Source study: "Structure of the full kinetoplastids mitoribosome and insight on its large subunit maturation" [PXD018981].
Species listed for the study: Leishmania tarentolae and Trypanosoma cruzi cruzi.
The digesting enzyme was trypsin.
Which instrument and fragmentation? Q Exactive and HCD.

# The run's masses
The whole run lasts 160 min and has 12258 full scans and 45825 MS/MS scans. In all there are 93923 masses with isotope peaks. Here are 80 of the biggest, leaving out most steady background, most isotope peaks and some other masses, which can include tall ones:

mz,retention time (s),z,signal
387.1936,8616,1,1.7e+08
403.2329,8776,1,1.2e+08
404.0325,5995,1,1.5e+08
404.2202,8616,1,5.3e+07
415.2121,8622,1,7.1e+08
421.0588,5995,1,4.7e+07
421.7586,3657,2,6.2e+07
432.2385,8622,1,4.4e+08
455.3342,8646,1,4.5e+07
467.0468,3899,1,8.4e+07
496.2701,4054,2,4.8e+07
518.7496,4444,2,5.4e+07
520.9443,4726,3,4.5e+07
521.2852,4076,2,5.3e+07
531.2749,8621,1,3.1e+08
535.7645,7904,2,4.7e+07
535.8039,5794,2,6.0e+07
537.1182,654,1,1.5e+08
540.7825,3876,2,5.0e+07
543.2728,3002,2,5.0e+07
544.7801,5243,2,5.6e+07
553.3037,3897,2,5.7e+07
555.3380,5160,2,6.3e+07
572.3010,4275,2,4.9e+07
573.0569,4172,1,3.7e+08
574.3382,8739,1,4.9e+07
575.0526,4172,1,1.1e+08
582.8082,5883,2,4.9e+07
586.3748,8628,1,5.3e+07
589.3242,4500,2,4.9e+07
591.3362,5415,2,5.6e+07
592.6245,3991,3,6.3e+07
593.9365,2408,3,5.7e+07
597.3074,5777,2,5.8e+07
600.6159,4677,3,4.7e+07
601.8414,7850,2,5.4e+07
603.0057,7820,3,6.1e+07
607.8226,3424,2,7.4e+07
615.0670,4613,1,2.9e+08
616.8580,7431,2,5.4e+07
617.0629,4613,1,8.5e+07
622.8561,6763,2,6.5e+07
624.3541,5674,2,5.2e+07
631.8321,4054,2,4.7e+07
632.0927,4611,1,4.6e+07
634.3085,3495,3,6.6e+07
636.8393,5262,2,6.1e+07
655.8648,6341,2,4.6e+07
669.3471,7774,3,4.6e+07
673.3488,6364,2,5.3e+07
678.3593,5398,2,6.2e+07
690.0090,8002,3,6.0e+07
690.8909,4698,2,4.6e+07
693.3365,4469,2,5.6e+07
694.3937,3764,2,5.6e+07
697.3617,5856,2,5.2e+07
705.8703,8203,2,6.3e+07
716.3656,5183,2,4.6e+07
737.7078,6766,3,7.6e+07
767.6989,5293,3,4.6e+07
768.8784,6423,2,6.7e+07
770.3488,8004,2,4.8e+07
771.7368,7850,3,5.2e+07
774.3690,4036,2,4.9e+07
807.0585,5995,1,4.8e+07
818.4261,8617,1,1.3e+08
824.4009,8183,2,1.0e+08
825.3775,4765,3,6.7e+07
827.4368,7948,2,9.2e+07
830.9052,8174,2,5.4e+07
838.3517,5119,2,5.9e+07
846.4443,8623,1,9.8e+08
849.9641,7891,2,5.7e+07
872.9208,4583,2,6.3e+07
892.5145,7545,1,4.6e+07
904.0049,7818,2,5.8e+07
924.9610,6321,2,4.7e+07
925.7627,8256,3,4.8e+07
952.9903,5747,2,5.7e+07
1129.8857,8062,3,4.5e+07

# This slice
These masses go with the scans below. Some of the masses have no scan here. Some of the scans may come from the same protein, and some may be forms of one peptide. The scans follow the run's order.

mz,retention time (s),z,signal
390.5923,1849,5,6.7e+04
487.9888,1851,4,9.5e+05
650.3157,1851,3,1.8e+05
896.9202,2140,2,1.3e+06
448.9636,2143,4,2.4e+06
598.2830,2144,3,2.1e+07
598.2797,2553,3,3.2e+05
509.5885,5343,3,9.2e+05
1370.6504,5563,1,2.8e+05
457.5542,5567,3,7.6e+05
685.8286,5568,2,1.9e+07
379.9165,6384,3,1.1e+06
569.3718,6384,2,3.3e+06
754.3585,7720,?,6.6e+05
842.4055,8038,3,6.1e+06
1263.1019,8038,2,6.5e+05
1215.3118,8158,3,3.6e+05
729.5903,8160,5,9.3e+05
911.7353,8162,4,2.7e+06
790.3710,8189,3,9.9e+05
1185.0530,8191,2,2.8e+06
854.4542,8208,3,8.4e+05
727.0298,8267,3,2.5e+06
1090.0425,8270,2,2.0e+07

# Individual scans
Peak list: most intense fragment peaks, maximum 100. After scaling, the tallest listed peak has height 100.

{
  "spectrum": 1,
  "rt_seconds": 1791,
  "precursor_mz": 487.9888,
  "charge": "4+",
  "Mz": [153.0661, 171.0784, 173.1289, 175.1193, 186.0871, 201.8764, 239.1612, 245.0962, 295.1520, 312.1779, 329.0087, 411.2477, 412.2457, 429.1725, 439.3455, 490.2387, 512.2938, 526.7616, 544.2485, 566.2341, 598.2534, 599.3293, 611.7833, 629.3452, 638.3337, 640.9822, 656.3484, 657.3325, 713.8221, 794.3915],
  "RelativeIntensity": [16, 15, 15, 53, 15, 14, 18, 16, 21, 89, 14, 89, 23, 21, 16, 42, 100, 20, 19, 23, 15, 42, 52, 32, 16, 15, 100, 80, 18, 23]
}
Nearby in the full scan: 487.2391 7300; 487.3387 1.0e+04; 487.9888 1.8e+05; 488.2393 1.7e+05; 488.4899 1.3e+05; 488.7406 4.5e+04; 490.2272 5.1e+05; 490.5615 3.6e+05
Best match: RDQGSLHGGAAGDAGSTVHR (99%)
Peak annotations: 175.1193 (y1) | 312.1779 (y2) | 411.2477 (y3) | 512.2938 (y4) | 599.3293 (y5) | 656.3484 (y6) | 544.2485 (b5) | 657.3325 (b6) | 794.3915 (b7) | 490.2387 (b10++) | 611.7833 (b13++) | 295.1520 (y2-NH3) | 638.3337 (y6-H2O) | 186.0871 (int. QG)

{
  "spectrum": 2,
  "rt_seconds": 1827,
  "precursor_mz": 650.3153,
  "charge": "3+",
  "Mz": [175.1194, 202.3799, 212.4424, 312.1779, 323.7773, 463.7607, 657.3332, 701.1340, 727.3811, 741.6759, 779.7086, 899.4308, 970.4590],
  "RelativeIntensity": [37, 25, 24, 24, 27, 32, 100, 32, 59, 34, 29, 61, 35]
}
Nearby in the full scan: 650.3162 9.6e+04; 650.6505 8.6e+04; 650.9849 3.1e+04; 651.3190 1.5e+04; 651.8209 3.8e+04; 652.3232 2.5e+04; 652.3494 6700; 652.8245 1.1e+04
The same neutral mass as scan 1, in a different charge state. Shared peaks include scan 1's b6, y1 and y2.
Best match: RDQGSLHGGAAGDAGSTVHR (90%)
Peak annotations: 175.1194 (y1) | 312.1779 (y2) | 727.3811 (y7) | 899.4308 (y9) | 970.4590 (y10) | 657.3332 (b6)

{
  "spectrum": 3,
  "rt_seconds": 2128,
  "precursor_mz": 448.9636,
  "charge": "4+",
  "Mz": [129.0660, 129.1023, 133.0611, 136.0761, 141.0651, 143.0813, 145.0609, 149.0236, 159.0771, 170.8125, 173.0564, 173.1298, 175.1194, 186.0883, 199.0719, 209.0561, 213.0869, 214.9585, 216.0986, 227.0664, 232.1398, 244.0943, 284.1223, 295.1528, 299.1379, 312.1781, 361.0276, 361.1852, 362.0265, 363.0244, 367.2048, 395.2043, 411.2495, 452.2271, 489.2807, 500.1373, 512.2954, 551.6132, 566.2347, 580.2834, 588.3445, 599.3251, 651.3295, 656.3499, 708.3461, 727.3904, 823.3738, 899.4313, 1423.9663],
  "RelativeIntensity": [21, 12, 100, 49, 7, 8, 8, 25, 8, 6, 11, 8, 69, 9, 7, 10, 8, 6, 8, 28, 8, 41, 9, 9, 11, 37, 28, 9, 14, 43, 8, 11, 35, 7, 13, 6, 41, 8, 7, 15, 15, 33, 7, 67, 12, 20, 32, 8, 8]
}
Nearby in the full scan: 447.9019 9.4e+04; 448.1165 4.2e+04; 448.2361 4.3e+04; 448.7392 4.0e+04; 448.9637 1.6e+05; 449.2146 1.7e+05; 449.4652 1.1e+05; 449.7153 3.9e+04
Against scan 2, this peptide measures about 156.10 Da lighter. The peaks in common include that scan's y1, y2, y7 and y9.
Best match: DQGSLHGGAAGDAGSTVHR (99%)
Peak annotations: 175.1194 (y1) | 312.1781 (y2) | 411.2495 (y3) | 512.2954 (y4) | 599.3251 (y5) | 656.3499 (y6) | 727.3904 (y7) | 899.4313 (y9) | 244.0943 (b2) | 823.3738 (b9) | 295.1528 (y2-NH3) | 227.0664 (b2-NH3) | 216.0986 (a2) | 129.0660 (int. GA) | 143.0813 (int. AA) | 145.0609 (int. GS) | 173.0564 (int. GD) | 186.0883 (int. QG) | 395.2043 (int. GSLH)

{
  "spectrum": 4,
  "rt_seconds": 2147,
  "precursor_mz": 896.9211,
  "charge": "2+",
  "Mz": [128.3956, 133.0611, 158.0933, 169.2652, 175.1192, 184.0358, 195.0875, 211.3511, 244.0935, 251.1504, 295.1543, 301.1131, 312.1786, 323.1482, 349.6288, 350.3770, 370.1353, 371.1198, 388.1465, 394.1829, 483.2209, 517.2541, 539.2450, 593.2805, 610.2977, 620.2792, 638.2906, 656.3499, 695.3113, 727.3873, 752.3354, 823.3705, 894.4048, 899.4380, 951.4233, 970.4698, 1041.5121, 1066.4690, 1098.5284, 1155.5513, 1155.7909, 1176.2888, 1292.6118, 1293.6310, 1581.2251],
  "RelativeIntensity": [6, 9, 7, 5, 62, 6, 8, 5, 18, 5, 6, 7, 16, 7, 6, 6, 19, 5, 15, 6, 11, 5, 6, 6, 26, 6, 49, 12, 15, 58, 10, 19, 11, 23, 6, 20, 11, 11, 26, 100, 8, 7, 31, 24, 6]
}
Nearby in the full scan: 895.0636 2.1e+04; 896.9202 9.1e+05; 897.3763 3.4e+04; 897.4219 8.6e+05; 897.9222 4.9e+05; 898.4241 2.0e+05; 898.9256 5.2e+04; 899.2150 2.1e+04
The same neutral mass as scan 3, at another charge and at about the same time. Shared peaks include scan 3's b2, b9, y1, y2, y6, y7 and y9.
Best match: DQGSLHGGAAGDAGSTVHR (99%)
Peak annotations: 175.1192 (y1) | 312.1786 (y2) | 656.3499 (y6) | 727.3873 (y7) | 899.4380 (y9) | 970.4698 (y10) | 1041.5121 (y11) | 1098.5284 (y12) | 1155.5513 (y13) | 1292.6118 (y14) | 244.0935 (b2) | 301.1131 (b3) | 388.1465 (b4) | 638.2906 (b6) | 695.3113 (b7) | 752.3354 (b8) | 823.3705 (b9) | 894.4048 (b10) | 951.4233 (b11) | 1066.4690 (b12) | 158.0933 (y1-NH3) | 295.1543 (y2-NH3) | 370.1353 (b4-H2O) | 371.1198 (b4-NH3) | 483.2209 (b5-H2O) | 620.2792 (b6-H2O) | 610.2977 (a6) | 195.0875 (int. HG) | 251.1504 (int. LH) | 323.1482 (int. HGGA)

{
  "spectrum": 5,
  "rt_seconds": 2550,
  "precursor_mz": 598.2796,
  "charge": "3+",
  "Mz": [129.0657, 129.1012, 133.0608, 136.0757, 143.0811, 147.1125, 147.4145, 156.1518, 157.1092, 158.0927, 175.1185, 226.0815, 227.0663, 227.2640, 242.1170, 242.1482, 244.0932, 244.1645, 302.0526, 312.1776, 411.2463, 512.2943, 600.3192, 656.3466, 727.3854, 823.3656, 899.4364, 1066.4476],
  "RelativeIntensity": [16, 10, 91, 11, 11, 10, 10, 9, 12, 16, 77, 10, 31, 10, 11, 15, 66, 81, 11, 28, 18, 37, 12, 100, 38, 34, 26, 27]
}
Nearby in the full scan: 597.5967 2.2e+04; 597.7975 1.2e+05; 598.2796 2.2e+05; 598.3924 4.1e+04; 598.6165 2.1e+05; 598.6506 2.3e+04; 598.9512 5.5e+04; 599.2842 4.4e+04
Same neutral mass as scan 3, in a different charge state, but 7 min later. Recurring here: that scan's b9, y1, y2, y3, y4, y6, y7 and y9.
Best match: DQGSLHGGAAGDAGSTVHR (90%)
Peak annotations: 175.1185 (y1) | 312.1776 (y2) | 411.2463 (y3) | 512.2943 (y4) | 656.3466 (y6) | 727.3854 (y7) | 899.4364 (y9) | 244.0932 (b2) | 823.3656 (b9) | 1066.4476 (b12) | 157.1092 (y1-H2O) | 158.0927 (y1-NH3) | 226.0815 (b2-H2O) | 227.0663 (b2-NH3) | 129.0657 (int. GA) | 143.0811 (int. AA)

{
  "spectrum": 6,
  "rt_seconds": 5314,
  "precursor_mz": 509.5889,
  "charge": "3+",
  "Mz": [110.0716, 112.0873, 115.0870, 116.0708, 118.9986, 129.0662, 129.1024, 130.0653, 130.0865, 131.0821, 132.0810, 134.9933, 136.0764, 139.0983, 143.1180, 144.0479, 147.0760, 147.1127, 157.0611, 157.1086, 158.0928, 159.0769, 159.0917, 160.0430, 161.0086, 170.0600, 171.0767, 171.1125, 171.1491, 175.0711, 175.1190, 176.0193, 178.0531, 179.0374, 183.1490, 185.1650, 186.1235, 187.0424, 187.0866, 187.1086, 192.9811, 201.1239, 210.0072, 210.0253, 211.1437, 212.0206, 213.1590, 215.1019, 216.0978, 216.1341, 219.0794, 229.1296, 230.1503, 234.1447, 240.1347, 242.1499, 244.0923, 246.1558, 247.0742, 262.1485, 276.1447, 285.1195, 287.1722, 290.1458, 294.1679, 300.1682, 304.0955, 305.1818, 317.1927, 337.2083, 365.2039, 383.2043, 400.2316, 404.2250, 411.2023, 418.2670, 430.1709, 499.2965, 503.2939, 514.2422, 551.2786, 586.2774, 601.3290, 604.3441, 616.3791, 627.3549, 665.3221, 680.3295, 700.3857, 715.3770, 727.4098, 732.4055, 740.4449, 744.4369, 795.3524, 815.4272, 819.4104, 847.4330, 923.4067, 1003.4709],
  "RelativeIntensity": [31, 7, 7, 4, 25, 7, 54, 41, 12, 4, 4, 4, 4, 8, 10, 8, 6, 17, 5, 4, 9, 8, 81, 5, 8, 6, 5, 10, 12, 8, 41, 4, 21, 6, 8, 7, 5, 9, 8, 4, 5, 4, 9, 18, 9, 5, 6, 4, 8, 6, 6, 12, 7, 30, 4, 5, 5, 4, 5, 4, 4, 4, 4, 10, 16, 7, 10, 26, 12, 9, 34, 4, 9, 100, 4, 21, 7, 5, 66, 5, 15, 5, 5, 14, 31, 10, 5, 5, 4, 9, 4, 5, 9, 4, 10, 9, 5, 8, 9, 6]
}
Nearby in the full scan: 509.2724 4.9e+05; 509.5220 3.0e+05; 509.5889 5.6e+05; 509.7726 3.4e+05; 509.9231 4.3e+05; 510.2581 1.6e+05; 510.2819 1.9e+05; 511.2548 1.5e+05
Best match: RHAWEDQWLASK (99%)
Peak annotations: 147.1127 (y1) | 234.1447 (y2) | 305.1818 (y3) | 418.2670 (y4) | 604.3441 (y5) | 732.4055 (y6) | 847.4330 (y7) | 294.1679 (b2) | 365.2039 (b3) | 551.2786 (b4) | 276.1447 (b4++) | 680.3295 (b5) | 795.3524 (b6) | 923.4067 (b7) | 129.1024 (y1-H2O) | 130.0865 (y1-NH3) | 216.1341 (y2-H2O) | 287.1722 (y3-H2O) | 201.1239 (y4-NH3++) | 715.3770 (y6-NH3) | 337.2083 (a3) | 430.1709 (int. DQW) | 110.0716 (imm(H)) | 112.0873 (imm(R-NH3)) | 159.0917 (imm(W))
Probably mixed in: TKKGDAVDMGLSSQLVSAAR/4 at m/z 509.27, with 175.1190 (y1) | 230.1503 (b2) | 246.1558 (y2) | 317.1927 (y3) | 404.2250 (y4) | 503.2939 (y5) | 601.3290 (b6) | 616.3791 (y6) | 744.4369 (y7) | 815.4272 (b8)

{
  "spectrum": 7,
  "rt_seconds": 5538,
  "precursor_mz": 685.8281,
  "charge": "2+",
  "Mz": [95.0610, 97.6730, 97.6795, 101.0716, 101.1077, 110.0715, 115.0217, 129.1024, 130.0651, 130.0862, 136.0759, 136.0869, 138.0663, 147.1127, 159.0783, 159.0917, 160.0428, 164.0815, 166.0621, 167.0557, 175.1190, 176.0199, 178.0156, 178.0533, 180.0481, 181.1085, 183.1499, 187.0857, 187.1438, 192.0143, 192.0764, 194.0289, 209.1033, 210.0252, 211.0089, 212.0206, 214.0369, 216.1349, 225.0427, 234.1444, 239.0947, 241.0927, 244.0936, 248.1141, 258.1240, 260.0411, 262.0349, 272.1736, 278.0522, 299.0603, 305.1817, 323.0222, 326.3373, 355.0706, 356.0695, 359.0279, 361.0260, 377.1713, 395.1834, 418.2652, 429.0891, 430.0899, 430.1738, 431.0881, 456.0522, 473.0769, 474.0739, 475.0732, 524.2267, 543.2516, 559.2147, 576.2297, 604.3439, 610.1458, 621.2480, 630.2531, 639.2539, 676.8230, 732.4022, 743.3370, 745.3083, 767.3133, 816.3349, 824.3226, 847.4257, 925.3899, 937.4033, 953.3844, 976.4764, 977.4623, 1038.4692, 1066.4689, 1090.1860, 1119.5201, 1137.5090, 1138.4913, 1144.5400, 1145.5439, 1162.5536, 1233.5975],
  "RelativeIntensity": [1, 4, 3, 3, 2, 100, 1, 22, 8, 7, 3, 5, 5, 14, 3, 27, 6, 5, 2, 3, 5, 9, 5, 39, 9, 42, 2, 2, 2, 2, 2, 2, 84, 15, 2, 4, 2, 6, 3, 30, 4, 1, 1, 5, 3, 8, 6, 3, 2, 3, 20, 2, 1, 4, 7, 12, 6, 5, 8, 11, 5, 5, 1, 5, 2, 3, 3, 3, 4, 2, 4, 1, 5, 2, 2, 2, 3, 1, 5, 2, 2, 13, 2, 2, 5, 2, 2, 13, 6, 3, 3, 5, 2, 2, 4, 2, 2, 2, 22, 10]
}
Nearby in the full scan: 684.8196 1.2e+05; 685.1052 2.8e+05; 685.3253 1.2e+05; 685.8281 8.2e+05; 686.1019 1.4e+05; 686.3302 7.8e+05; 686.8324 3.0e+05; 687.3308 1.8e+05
Against scan 6, this peptide measures about 156.10 Da lighter. The peaks in common include scan 6's y1, y2, y3, y4, y5, y6 and y7. Shifted by that mass: scan 6's b3 to 209.1033 (b2 here), b4 to 395.1834 (b3 here), b5 to 524.2267 (b4 here), b6 to 639.2539 (b5 here), b7 to 767.3133 (b6 here).
Best match: HAWEDQWLASK (99%)
Peak annotations: 147.1127 (y1) | 234.1444 (y2) | 305.1817 (y3) | 418.2652 (y4) | 604.3439 (y5) | 732.4022 (y6) | 847.4257 (y7) | 976.4764 (y8) | 1162.5536 (y9) | 1233.5975 (y10) | 209.1033 (b2) | 395.1834 (b3) | 524.2267 (b4) | 639.2539 (b5) | 767.3133 (b6) | 953.3844 (b7) | 1066.4689 (b8) | 1137.5090 (b9) | 129.1024 (y1-H2O) | 130.0862 (y1-NH3) | 216.1349 (y2-H2O) | 1144.5400 (y9-H2O) | 377.1713 (b3-H2O) | 621.2480 (b5-H2O) | 181.1085 (a2) | 925.3899 (a7) | 676.8230 (prec-H2O++) | 244.0936 (int. DQ) | 258.1240 (int. AW) | 430.1738 (int. DQW) | 543.2516 (int. DQWL) | 559.2147 (int. WEDQ) | 101.0716 (imm(Q)) | 101.1077 (imm(K)) | 110.0715 (imm(H)) | 159.0917 (imm(W)) | 1145.5439 (y9-H2O isotope)

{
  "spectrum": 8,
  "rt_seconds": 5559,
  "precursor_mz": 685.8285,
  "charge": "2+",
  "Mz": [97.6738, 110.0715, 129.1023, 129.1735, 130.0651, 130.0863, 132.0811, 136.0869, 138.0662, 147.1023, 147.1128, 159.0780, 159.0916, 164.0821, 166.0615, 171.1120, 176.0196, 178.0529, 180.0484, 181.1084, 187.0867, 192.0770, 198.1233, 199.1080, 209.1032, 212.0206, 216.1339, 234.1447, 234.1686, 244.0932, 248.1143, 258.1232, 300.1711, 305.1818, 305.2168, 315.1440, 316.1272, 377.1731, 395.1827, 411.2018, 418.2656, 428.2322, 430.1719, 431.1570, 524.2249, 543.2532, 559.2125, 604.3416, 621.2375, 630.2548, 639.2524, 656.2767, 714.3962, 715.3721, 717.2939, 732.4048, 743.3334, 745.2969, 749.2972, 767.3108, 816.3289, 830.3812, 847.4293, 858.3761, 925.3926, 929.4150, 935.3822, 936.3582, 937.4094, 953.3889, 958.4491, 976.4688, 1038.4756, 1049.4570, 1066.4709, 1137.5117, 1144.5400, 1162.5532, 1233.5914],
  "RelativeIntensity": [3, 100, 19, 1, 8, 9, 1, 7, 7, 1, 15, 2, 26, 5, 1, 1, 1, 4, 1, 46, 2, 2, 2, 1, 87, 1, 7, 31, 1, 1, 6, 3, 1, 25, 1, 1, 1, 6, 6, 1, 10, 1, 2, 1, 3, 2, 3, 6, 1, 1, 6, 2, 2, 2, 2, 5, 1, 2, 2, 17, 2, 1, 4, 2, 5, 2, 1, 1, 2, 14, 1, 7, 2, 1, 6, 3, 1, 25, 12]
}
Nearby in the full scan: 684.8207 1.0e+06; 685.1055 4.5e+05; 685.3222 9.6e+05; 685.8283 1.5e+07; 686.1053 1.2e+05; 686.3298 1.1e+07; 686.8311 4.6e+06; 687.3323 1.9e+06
Same precursor as scan 7 and at about the same time. Shared peaks include that scan's y3, y4, y5, y6, y7, y8, y9 and y10.
Best match: HAWEDQWLASK (99%)
Peak annotations: 147.1128 (y1) | 234.1447 (y2) | 305.1818 (y3) | 418.2656 (y4) | 604.3416 (y5) | 732.4048 (y6) | 847.4293 (y7) | 976.4688 (y8) | 1162.5532 (y9) | 1233.5914 (y10) | 209.1032 (b2) | 395.1827 (b3) | 524.2249 (b4) | 639.2524 (b5) | 767.3108 (b6) | 953.3889 (b7) | 1066.4709 (b8) | 1137.5117 (b9) | 129.1023 (y1-H2O) | 130.0863 (y1-NH3) | 216.1339 (y2-H2O) | 714.3962 (y6-H2O) | 715.3721 (y6-NH3) | 1144.5400 (y9-H2O) | 377.1731 (b3-H2O) | 621.2375 (b5-H2O) | 749.2972 (b6-H2O) | 935.3822 (b7-H2O) | 936.3582 (b7-NH3) | 181.1084 (a2) | 925.3926 (a7) | 1038.4756 (a8) | 159.0780 (int. AS) | 244.0932 (int. DQ) | 258.1232 (int. AW) | 300.1711 (int. WL) | 315.1440 (int. QW) | 316.1272 (int. WE) | 428.2322 (int. QWL) | 430.1719 (int. DQW) | 431.1570 (int. WED) | 543.2532 (int. DQWL) | 559.2125 (int. WEDQ) | 110.0715 (imm(H)) | 159.0916 (imm(W))

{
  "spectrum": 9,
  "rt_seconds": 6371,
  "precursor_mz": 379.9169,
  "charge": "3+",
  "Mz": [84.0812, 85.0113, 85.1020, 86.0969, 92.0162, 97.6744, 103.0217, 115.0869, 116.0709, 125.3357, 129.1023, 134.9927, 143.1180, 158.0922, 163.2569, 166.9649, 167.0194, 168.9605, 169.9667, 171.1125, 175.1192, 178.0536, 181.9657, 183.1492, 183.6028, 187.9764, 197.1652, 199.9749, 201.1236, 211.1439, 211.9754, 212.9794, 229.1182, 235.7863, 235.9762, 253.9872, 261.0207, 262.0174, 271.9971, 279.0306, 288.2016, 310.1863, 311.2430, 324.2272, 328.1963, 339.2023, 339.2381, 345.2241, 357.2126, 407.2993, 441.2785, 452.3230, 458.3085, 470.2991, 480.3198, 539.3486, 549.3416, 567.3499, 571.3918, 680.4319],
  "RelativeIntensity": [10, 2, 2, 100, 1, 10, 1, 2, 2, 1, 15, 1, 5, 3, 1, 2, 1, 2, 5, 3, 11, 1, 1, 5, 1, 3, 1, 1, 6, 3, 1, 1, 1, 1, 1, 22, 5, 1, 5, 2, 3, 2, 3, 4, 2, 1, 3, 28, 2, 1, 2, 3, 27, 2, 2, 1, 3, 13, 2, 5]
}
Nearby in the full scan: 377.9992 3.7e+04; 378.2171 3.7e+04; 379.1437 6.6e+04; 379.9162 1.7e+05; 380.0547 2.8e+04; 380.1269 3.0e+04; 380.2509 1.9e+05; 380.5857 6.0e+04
Best match: DLKPIILGIR (99%)
Peak annotations: 175.1192 (y1) | 288.2016 (y2) | 345.2241 (y3) | 458.3085 (y4) | 571.3918 (y5) | 229.1182 (b2) | 357.2126 (b3) | 567.3499 (b5) | 680.4319 (b6) | 158.0922 (y1-NH3) | 328.1963 (y3-NH3) | 441.2785 (y4-NH3) | 339.2023 (b3-H2O) | 549.3416 (b5-H2O) | 201.1236 (a2) | 143.1180 (int. LG-CO) | 171.1125 (int. LG) | 183.1492 (int. PI-CO) | 211.1439 (int. PI) | 324.2272 (int. PII) | 339.2381 (int. LKP) | 452.3230 (int. LKPI) | 84.0812 (imm(K-NH3)) | 86.0969 (imm(L/I))

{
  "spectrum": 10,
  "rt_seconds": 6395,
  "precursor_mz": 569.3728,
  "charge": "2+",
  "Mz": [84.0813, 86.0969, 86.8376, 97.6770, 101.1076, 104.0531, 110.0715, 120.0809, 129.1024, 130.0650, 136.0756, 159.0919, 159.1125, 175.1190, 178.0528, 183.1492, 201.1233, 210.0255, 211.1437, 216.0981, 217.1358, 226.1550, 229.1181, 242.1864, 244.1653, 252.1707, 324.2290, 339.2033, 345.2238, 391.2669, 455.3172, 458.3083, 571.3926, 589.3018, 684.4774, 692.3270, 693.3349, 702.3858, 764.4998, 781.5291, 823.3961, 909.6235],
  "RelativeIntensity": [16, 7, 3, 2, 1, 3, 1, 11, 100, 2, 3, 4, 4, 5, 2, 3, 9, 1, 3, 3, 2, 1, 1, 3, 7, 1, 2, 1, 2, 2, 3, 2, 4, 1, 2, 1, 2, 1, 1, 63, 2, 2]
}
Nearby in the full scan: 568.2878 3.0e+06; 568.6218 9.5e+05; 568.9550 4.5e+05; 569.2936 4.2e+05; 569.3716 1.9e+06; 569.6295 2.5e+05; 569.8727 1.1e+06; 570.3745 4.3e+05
The same neutral mass as scan 9, in a different charge state and at about the same time. The peaks in common include that scan's b2, y1, y3, y4 and y5.
Best match: DLKPIILGIR (99%)
Peak annotations: 175.1190 (y1) | 345.2238 (y3) | 458.3083 (y4) | 571.3926 (y5) | 684.4774 (y6) | 781.5291 (y7) | 391.2669 (y7++) | 909.6235 (y8) | 455.3172 (y8++) | 229.1181 (b2) | 764.4998 (y7-NH3) | 339.2033 (b3-H2O) | 201.1233 (a2) | 324.2290 (int. PII) | 84.0813 (imm(K-NH3)) | 86.0969 (imm(L/I)) | 101.1076 (imm(K))

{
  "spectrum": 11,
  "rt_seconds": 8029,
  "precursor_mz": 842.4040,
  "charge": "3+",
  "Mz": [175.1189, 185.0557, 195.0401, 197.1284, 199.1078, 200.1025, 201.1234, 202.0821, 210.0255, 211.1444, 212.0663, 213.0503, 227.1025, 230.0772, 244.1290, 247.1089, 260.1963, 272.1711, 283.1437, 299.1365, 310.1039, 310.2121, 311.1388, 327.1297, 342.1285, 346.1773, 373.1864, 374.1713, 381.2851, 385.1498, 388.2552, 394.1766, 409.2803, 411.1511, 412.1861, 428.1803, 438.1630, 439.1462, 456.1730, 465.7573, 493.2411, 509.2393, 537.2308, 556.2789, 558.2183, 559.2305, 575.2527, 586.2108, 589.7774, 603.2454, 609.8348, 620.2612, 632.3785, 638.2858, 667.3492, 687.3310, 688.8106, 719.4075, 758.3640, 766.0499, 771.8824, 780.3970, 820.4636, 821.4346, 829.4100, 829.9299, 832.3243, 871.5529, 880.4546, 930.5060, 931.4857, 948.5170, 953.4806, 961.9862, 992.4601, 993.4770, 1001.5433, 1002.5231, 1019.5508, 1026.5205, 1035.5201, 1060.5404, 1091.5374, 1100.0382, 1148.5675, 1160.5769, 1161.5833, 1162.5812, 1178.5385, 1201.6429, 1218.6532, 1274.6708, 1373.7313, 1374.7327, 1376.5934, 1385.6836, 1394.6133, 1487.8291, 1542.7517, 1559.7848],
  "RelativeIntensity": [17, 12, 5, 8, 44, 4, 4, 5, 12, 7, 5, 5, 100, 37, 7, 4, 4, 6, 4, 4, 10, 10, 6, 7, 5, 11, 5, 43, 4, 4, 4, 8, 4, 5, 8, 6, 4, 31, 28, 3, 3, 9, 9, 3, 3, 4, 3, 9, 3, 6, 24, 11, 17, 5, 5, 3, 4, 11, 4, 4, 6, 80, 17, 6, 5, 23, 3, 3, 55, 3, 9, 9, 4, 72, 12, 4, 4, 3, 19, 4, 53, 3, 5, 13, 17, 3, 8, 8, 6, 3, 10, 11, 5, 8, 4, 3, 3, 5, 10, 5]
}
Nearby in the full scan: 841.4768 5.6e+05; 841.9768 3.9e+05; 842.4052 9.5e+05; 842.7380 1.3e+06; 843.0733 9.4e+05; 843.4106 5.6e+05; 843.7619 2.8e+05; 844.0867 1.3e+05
Best match: DNPEFYTVPEDSMETIGGVLRR (99%)
Peak annotations: 175.1189 (y1) | 871.5529 (y8) | 1218.6532 (y11) | 609.8348 (y11++) | 667.3492 (y12++) | 1559.7848 (y14) | 780.3970 (y14++) | 829.9299 (y15++) | 880.4546 (y16++) | 961.9862 (y17++) | 1035.5201 (y18++) | 1100.0382 (y19++) | 1148.5675 (y20++) | 766.0499 (y20+++) | 230.0772 (b2) | 327.1297 (b3) | 456.1730 (b4) | 603.2454 (b5) | 1201.6429 (y11-NH3) | 1542.7517 (y14-NH3) | 771.8824 (y14-NH3++) | 953.4806 (y17-NH3++) | 1026.5205 (y18-H2O++) | 1091.5374 (y19-NH3++) | 212.0663 (b2-H2O) | 213.0503 (b2-NH3) | 310.1039 (b3-NH3) | 438.1630 (b4-H2O) | 439.1462 (b4-NH3) | 586.2108 (b5-NH3) | 202.0821 (a2) | 299.1365 (a3) | 428.1803 (a4) | 197.1284 (int. VP) | 199.1078 (int. PE-CO) | 201.1234 (int. TV) | 227.1025 (int. PE) | 283.1437 (int. FY-CO) | 311.1388 (int. FY) | 342.1285 (int. PED) | 374.1713 (int. PEF) | 394.1766 (int. FYT-H2O) | 412.1861 (int. FYT) | 537.2308 (int. PEFY) | 638.2858 (int. PEFYT)

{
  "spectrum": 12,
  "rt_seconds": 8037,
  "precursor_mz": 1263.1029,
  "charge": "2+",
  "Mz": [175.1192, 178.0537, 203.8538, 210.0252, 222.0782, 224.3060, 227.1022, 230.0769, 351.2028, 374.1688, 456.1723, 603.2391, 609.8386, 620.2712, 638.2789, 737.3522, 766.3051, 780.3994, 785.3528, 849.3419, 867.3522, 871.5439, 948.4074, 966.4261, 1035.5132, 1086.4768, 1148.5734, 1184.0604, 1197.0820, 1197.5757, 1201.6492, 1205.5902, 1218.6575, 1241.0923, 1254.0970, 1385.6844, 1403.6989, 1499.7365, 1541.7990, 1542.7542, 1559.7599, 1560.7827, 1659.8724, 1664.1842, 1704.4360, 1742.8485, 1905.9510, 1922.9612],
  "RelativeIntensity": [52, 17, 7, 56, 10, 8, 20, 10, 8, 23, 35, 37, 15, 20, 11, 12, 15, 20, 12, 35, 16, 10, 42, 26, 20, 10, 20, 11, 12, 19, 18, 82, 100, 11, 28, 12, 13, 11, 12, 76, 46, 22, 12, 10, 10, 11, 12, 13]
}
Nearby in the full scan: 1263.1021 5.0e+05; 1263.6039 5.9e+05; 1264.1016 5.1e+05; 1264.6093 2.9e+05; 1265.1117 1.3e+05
The same neutral mass as scan 11, in a different charge state and at about the same time. The peaks in common include that scan's y1, y8, y11, y11++, y14, y14++, y18++ and y20++.
Best match: DNPEFYTVPEDSMETIGGVLRR (90%)
Peak annotations: 175.1192 (y1) | 871.5439 (y8) | 1218.6575 (y11) | 609.8386 (y11++) | 1559.7599 (y14) | 780.3994 (y14++) | 1922.9612 (y17) | 1035.5132 (y18++) | 1148.5734 (y20++) | 1205.5902 (y21++) | 230.0769 (b2) | 456.1723 (b4) | 603.2391 (b5) | 766.3051 (b6) | 867.3522 (b7) | 966.4261 (b8) | 1201.6492 (y11-NH3) | 1541.7990 (y14-H2O) | 1542.7542 (y14-NH3) | 1742.8485 (y16-NH3) | 1905.9510 (y17-NH3) | 1197.0820 (y21-NH3++) | 849.3419 (b7-H2O) | 948.4074 (b8-H2O) | 1254.0970 (prec-H2O++) | 227.1022 (int. PE) | 374.1688 (int. PEF) | 638.2789 (int. PEFYT) | 737.3522 (int. PEFYTV) | 1197.5757 (y21-NH3++ isotope)

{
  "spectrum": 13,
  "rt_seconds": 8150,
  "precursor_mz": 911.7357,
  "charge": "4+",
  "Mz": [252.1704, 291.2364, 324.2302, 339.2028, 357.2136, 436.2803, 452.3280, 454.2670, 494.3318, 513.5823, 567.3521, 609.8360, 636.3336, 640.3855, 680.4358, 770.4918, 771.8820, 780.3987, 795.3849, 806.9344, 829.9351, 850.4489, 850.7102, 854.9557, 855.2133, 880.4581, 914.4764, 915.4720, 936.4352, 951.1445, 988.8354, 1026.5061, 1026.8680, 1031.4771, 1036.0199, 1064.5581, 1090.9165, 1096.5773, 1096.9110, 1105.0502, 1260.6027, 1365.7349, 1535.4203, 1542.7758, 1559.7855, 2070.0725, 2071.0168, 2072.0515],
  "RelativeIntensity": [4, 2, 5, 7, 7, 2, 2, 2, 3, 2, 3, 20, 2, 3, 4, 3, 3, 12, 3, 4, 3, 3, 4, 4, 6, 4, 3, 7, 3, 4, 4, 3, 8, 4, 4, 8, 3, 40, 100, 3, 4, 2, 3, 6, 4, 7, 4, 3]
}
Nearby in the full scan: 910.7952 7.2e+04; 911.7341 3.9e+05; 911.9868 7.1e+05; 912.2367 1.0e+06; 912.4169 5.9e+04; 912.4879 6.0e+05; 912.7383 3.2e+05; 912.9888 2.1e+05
Against scan 12, the neutral mass is about 1118.72 Da heavier. The peaks in common include that scan's y11++, y14 and y14++.
Best match: DLKPIILGIRDNPEFYTVPEDSMETIGGVLRR (90%)
Peak annotations: 436.2803 (y8++) | 609.8360 (y11++) | 1559.7855 (y14) | 780.3987 (y14++) | 829.9351 (y15++) | 880.4581 (y16++) | 951.1445 (y25+++) | 988.8354 (y26+++) | 1096.5773 (y29+++) | 357.2136 (b3) | 454.2670 (b4) | 567.3521 (b5) | 680.4358 (b6) | 640.3855 (y6-NH3) | 1542.7758 (y14-NH3) | 771.8820 (y14-NH3++) | 1026.5061 (y18-H2O++) | 339.2028 (b3-H2O) | 324.2302 (int. PII) | 494.3318 (int. PIILG) | 1096.9110 (y29+++ isotope)

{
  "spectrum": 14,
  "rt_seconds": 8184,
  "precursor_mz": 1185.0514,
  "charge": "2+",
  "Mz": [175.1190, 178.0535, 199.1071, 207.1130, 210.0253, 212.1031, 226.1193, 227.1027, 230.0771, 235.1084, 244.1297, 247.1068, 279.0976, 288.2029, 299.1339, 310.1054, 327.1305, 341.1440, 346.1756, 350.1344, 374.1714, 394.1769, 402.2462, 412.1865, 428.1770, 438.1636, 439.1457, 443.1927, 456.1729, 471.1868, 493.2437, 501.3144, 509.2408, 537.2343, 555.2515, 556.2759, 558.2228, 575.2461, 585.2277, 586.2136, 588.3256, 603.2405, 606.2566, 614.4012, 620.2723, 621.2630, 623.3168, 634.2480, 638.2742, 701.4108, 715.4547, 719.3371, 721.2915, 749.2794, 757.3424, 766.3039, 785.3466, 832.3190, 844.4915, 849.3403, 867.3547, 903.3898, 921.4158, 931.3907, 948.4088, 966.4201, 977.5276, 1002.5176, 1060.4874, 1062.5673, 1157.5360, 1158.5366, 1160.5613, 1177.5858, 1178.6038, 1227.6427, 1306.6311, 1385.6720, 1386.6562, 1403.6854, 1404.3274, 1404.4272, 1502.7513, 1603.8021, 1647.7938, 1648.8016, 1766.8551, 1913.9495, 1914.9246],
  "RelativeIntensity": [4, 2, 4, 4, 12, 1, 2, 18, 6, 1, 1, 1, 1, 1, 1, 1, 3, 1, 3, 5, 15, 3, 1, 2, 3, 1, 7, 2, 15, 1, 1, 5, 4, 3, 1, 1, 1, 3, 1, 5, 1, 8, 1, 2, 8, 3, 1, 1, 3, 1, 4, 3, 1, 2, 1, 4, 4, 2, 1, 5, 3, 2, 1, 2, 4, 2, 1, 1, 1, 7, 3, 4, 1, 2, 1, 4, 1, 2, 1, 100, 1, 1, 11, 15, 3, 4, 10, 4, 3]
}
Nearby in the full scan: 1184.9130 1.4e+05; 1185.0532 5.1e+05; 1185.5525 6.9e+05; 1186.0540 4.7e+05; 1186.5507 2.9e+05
Relative to scan 11, this peptide measures about 156.10 Da lighter. Recurring here: scan 11's b2, b3, b4, b5 and y1. Shifted by that mass: that scan's y11 to 1062.5673 (y10 here), y14 to 1403.6854 (y13 here).
Best match: DNPEFYTVPEDSMETIGGVLR (99%)
Peak annotations: 175.1190 (y1) | 288.2029 (y2) | 501.3144 (y5) | 614.4012 (y6) | 844.4915 (y8) | 1062.5673 (y10) | 1177.5858 (y11) | 1306.6311 (y12) | 1403.6854 (y13) | 1502.7513 (y14) | 1603.8021 (y15) | 1766.8551 (y16) | 230.0771 (b2) | 327.1305 (b3) | 456.1729 (b4) | 603.2405 (b5) | 766.3039 (b6) | 867.3547 (b7) | 966.4201 (b8) | 1160.5613 (y11-NH3) | 1385.6720 (y13-H2O) | 1386.6562 (y13-NH3) | 310.1054 (b3-NH3) | 438.1636 (b4-H2O) | 439.1457 (b4-NH3) | 585.2277 (b5-H2O) | 586.2136 (b5-NH3) | 749.2794 (b6-NH3) | 849.3403 (b7-H2O) | 948.4088 (b8-H2O) | 299.1339 (a3) | 428.1770 (a4) | 575.2461 (a5) | 199.1071 (int. PE-CO) | 212.1031 (int. NP) | 227.1027 (int. PE) | 341.1440 (int. NPE) | 374.1714 (int. PEF) | 394.1769 (int. FYT-H2O) | 412.1865 (int. FYT) | 537.2343 (int. PEFY)

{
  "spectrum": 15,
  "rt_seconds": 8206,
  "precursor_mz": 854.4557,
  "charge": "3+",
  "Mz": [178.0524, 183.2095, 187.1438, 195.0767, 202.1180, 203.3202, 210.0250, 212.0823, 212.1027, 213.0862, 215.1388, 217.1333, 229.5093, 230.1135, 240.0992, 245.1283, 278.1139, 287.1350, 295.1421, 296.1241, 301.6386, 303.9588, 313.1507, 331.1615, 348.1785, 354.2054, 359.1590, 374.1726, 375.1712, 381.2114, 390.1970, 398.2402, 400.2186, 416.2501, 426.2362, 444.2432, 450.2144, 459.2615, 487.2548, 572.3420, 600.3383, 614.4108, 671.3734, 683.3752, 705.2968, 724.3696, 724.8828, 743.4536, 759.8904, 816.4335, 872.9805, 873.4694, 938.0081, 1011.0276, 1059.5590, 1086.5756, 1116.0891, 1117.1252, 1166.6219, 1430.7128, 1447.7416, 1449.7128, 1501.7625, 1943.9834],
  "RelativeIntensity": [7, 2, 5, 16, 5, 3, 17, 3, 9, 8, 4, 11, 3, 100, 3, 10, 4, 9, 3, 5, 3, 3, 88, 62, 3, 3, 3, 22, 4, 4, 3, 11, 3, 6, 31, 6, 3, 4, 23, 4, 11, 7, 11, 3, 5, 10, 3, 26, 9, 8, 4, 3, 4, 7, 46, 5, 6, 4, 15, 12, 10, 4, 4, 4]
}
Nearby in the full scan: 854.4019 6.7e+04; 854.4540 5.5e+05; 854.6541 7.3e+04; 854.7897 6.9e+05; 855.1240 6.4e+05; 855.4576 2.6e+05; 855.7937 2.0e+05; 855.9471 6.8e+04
Best match: TQTLPFELLAPYTPMDEGRLLR (99%)
Peak annotations: 614.4108 (y5) | 743.4536 (y6) | 1086.5756 (y9) | 1447.7416 (y12) | 724.3696 (y12++) | 759.8904 (y13++) | 816.4335 (y14++) | 872.9805 (y15++) | 1011.0276 (y17++) | 1059.5590 (y18++) | 1116.0891 (y19++) | 1166.6219 (y20++) | 230.1135 (b2) | 331.1615 (b3) | 444.2432 (b4) | 1430.7128 (y12-NH3) | 1501.7625 (y13-NH3) | 212.1027 (b2-H2O) | 213.0862 (b2-NH3) | 313.1507 (b3-H2O) | 426.2362 (b4-H2O) | 202.1180 (a2) | 416.2501 (a4) | 187.1438 (int. TL-CO) | 215.1388 (int. TL) | 217.1333 (int. PF-CO) | 245.1283 (int. PF) | 374.1726 (int. PFE) | 459.2615 (int. TLPF) | 487.2548 (int. LPFE) | 600.3383 (int. PFELL) | 671.3734 (int. PFELLA) | 705.2968 (int. PYTPMD)

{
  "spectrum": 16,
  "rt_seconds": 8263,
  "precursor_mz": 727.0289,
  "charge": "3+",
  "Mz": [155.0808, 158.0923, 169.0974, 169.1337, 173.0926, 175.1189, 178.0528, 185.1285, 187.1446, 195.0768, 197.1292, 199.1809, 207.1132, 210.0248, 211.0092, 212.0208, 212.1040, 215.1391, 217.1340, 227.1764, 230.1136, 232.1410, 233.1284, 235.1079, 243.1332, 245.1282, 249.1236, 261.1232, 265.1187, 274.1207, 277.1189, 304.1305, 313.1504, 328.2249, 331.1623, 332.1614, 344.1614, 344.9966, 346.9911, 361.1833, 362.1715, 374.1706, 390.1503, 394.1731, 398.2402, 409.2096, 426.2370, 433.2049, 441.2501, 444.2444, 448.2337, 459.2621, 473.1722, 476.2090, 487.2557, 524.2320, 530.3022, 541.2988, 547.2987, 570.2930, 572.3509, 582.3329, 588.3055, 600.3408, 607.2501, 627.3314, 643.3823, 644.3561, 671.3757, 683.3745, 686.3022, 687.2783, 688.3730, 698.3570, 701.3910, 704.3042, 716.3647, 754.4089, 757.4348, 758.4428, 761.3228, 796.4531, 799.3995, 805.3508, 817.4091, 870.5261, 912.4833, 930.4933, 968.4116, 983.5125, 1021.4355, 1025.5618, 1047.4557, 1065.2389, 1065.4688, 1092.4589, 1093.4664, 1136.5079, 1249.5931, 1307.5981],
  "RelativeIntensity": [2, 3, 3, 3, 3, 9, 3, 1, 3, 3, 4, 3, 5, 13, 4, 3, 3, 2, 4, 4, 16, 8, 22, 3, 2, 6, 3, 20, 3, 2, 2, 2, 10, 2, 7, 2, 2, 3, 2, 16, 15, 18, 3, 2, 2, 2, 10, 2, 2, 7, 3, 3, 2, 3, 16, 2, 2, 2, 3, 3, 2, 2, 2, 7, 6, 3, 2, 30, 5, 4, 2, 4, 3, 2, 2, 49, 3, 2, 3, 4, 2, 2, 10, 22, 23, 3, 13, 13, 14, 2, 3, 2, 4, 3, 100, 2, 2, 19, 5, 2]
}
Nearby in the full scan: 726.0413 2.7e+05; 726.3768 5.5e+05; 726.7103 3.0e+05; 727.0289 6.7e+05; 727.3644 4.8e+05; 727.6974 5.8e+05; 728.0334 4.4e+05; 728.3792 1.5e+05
Compared with scan 15, the neutral mass is about 382.28 Da lighter. Shared peaks include scan 15's b2, b3 and b4. Moved by the same mass: that scan's y6 to 361.1833 (y3 here), y9 to 704.3042 (y6 here), y12 to 1065.4688 (y9 here).
Best match: TQTLPFELLAPYTPMDEGR (99%)
Peak annotations: 175.1189 (y1) | 232.1410 (y2) | 361.1833 (y3) | 476.2090 (y4) | 607.2501 (y5) | 304.1305 (y5++) | 704.3042 (y6) | 805.3508 (y7) | 968.4116 (y8) | 1065.4688 (y9) | 1136.5079 (y10) | 1249.5931 (y11) | 230.1136 (b2) | 331.1623 (b3) | 444.2444 (b4) | 541.2988 (b5) | 688.3730 (b6) | 817.4091 (b7) | 930.4933 (b8) | 158.0923 (y1-NH3) | 687.2783 (y6-NH3) | 394.1731 (y7-H2O++) | 1047.4557 (y9-H2O) | 524.2320 (y9-H2O++) | 212.1040 (b2-H2O) | 313.1504 (b3-H2O) | 426.2370 (b4-H2O) | 799.3995 (b7-H2O) | 912.4833 (b8-H2O) | 1025.5618 (b9-H2O) | 169.0974 (int. AP) | 185.1285 (int. LA) | 187.1446 (int. TL-CO) | 197.1292 (int. TL-H2O) | 199.1809 (int. LL-CO) | 215.1391 (int. TL) | 217.1340 (int. PF-CO) | 227.1764 (int. LL) | 233.1284 (int. PY-CO) | 243.1332 (int. EL) | 245.1282 (int. PF) | 249.1236 (int. FE-CO) | 261.1232 (int. PY) | 265.1187 (int. YT) | 277.1189 (int. FE) | 332.1614 (int. APY) | 344.1614 (int. PYT-H2O) | 362.1715 (int. PYT) | 374.1706 (int. PFE) | 433.2049 (int. APYT) | 459.2621 (int. TLPF) | 473.1722 (int. PMDE) | 487.2557 (int. LPFE) | 600.3408 (int. PFELL) | 671.3757 (int. PFELLA)
Probably mixed in: FSSATMQHMATLLLPVLC(+57.02)R/3 at m/z 726.04, with 235.1079 (b2) | 448.2337 (y3) | 547.2987 (y4) | 644.3561 (y5) | 757.4348 (y6) | 870.5261 (y7) | 1092.4589 (b10)

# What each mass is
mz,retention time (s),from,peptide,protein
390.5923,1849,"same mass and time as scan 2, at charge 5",RDQGSLHGGAAGDAGSTVHR,Uncharacterized protein (A0A640KGV0)
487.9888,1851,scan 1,RDQGSLHGGAAGDAGSTVHR,Uncharacterized protein (A0A640KGV0)
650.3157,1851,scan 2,RDQGSLHGGAAGDAGSTVHR,Uncharacterized protein (A0A640KGV0)
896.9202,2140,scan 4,DQGSLHGGAAGDAGSTVHR,Uncharacterized protein (A0A640KGV0)
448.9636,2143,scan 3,DQGSLHGGAAGDAGSTVHR,Uncharacterized protein (A0A640KGV0)
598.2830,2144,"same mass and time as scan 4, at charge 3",DQGSLHGGAAGDAGSTVHR,Uncharacterized protein (A0A640KGV0)
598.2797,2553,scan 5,DQGSLHGGAAGDAGSTVHR,Uncharacterized protein (A0A640KGV0)
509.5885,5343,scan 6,RHAWEDQWLASK,Uncharacterized protein (A0A640KGV0)
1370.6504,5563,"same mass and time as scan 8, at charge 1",HAWEDQWLASK,Uncharacterized protein (A0A640KGV0)
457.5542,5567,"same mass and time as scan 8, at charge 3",HAWEDQWLASK,Uncharacterized protein (A0A640KGV0)
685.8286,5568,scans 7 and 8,HAWEDQWLASK,Uncharacterized protein (A0A640KGV0)
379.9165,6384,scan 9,DLKPIILGIR,Uncharacterized protein (A0A640KGV0)
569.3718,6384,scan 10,DLKPIILGIR,Uncharacterized protein (A0A640KGV0)
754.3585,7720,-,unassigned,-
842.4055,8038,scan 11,DNPEFYTVPEDSMETIGGVLRR,Uncharacterized protein (A0A640KGV0)
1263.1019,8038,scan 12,DNPEFYTVPEDSMETIGGVLRR,Uncharacterized protein (A0A640KGV0)
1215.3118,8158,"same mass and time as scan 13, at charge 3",DLKPIILGIRDNPEFYTVPEDSMETIGGVLRR,Uncharacterized protein (A0A640KGV0)
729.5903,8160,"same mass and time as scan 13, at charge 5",DLKPIILGIRDNPEFYTVPEDSMETIGGVLRR,Uncharacterized protein (A0A640KGV0)
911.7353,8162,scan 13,DLKPIILGIRDNPEFYTVPEDSMETIGGVLRR,Uncharacterized protein (A0A640KGV0)
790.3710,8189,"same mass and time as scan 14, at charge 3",DNPEFYTVPEDSMETIGGVLR,Uncharacterized protein (A0A640KGV0)
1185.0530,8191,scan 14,DNPEFYTVPEDSMETIGGVLR,Uncharacterized protein (A0A640KGV0)
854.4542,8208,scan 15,TQTLPFELLAPYTPMDEGRLLR,Uncharacterized protein (A0A640KGV0)
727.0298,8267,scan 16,TQTLPFELLAPYTPMDEGR,Uncharacterized protein (A0A640KGV0)
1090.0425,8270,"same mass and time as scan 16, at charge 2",TQTLPFELLAPYTPMDEGR,Uncharacterized protein (A0A640KGV0)

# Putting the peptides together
- Scans 1, 2, 3, 4, 5, 6, 7, 8, 9, 10, 11, 12, 13, 14, 15 and 16: 10 peptides of Uncharacterized protein (LtaPh_2206691, A0A640KGV0). These scans cover residues 120-170, 187-198 and 230-251 of its 302 residues.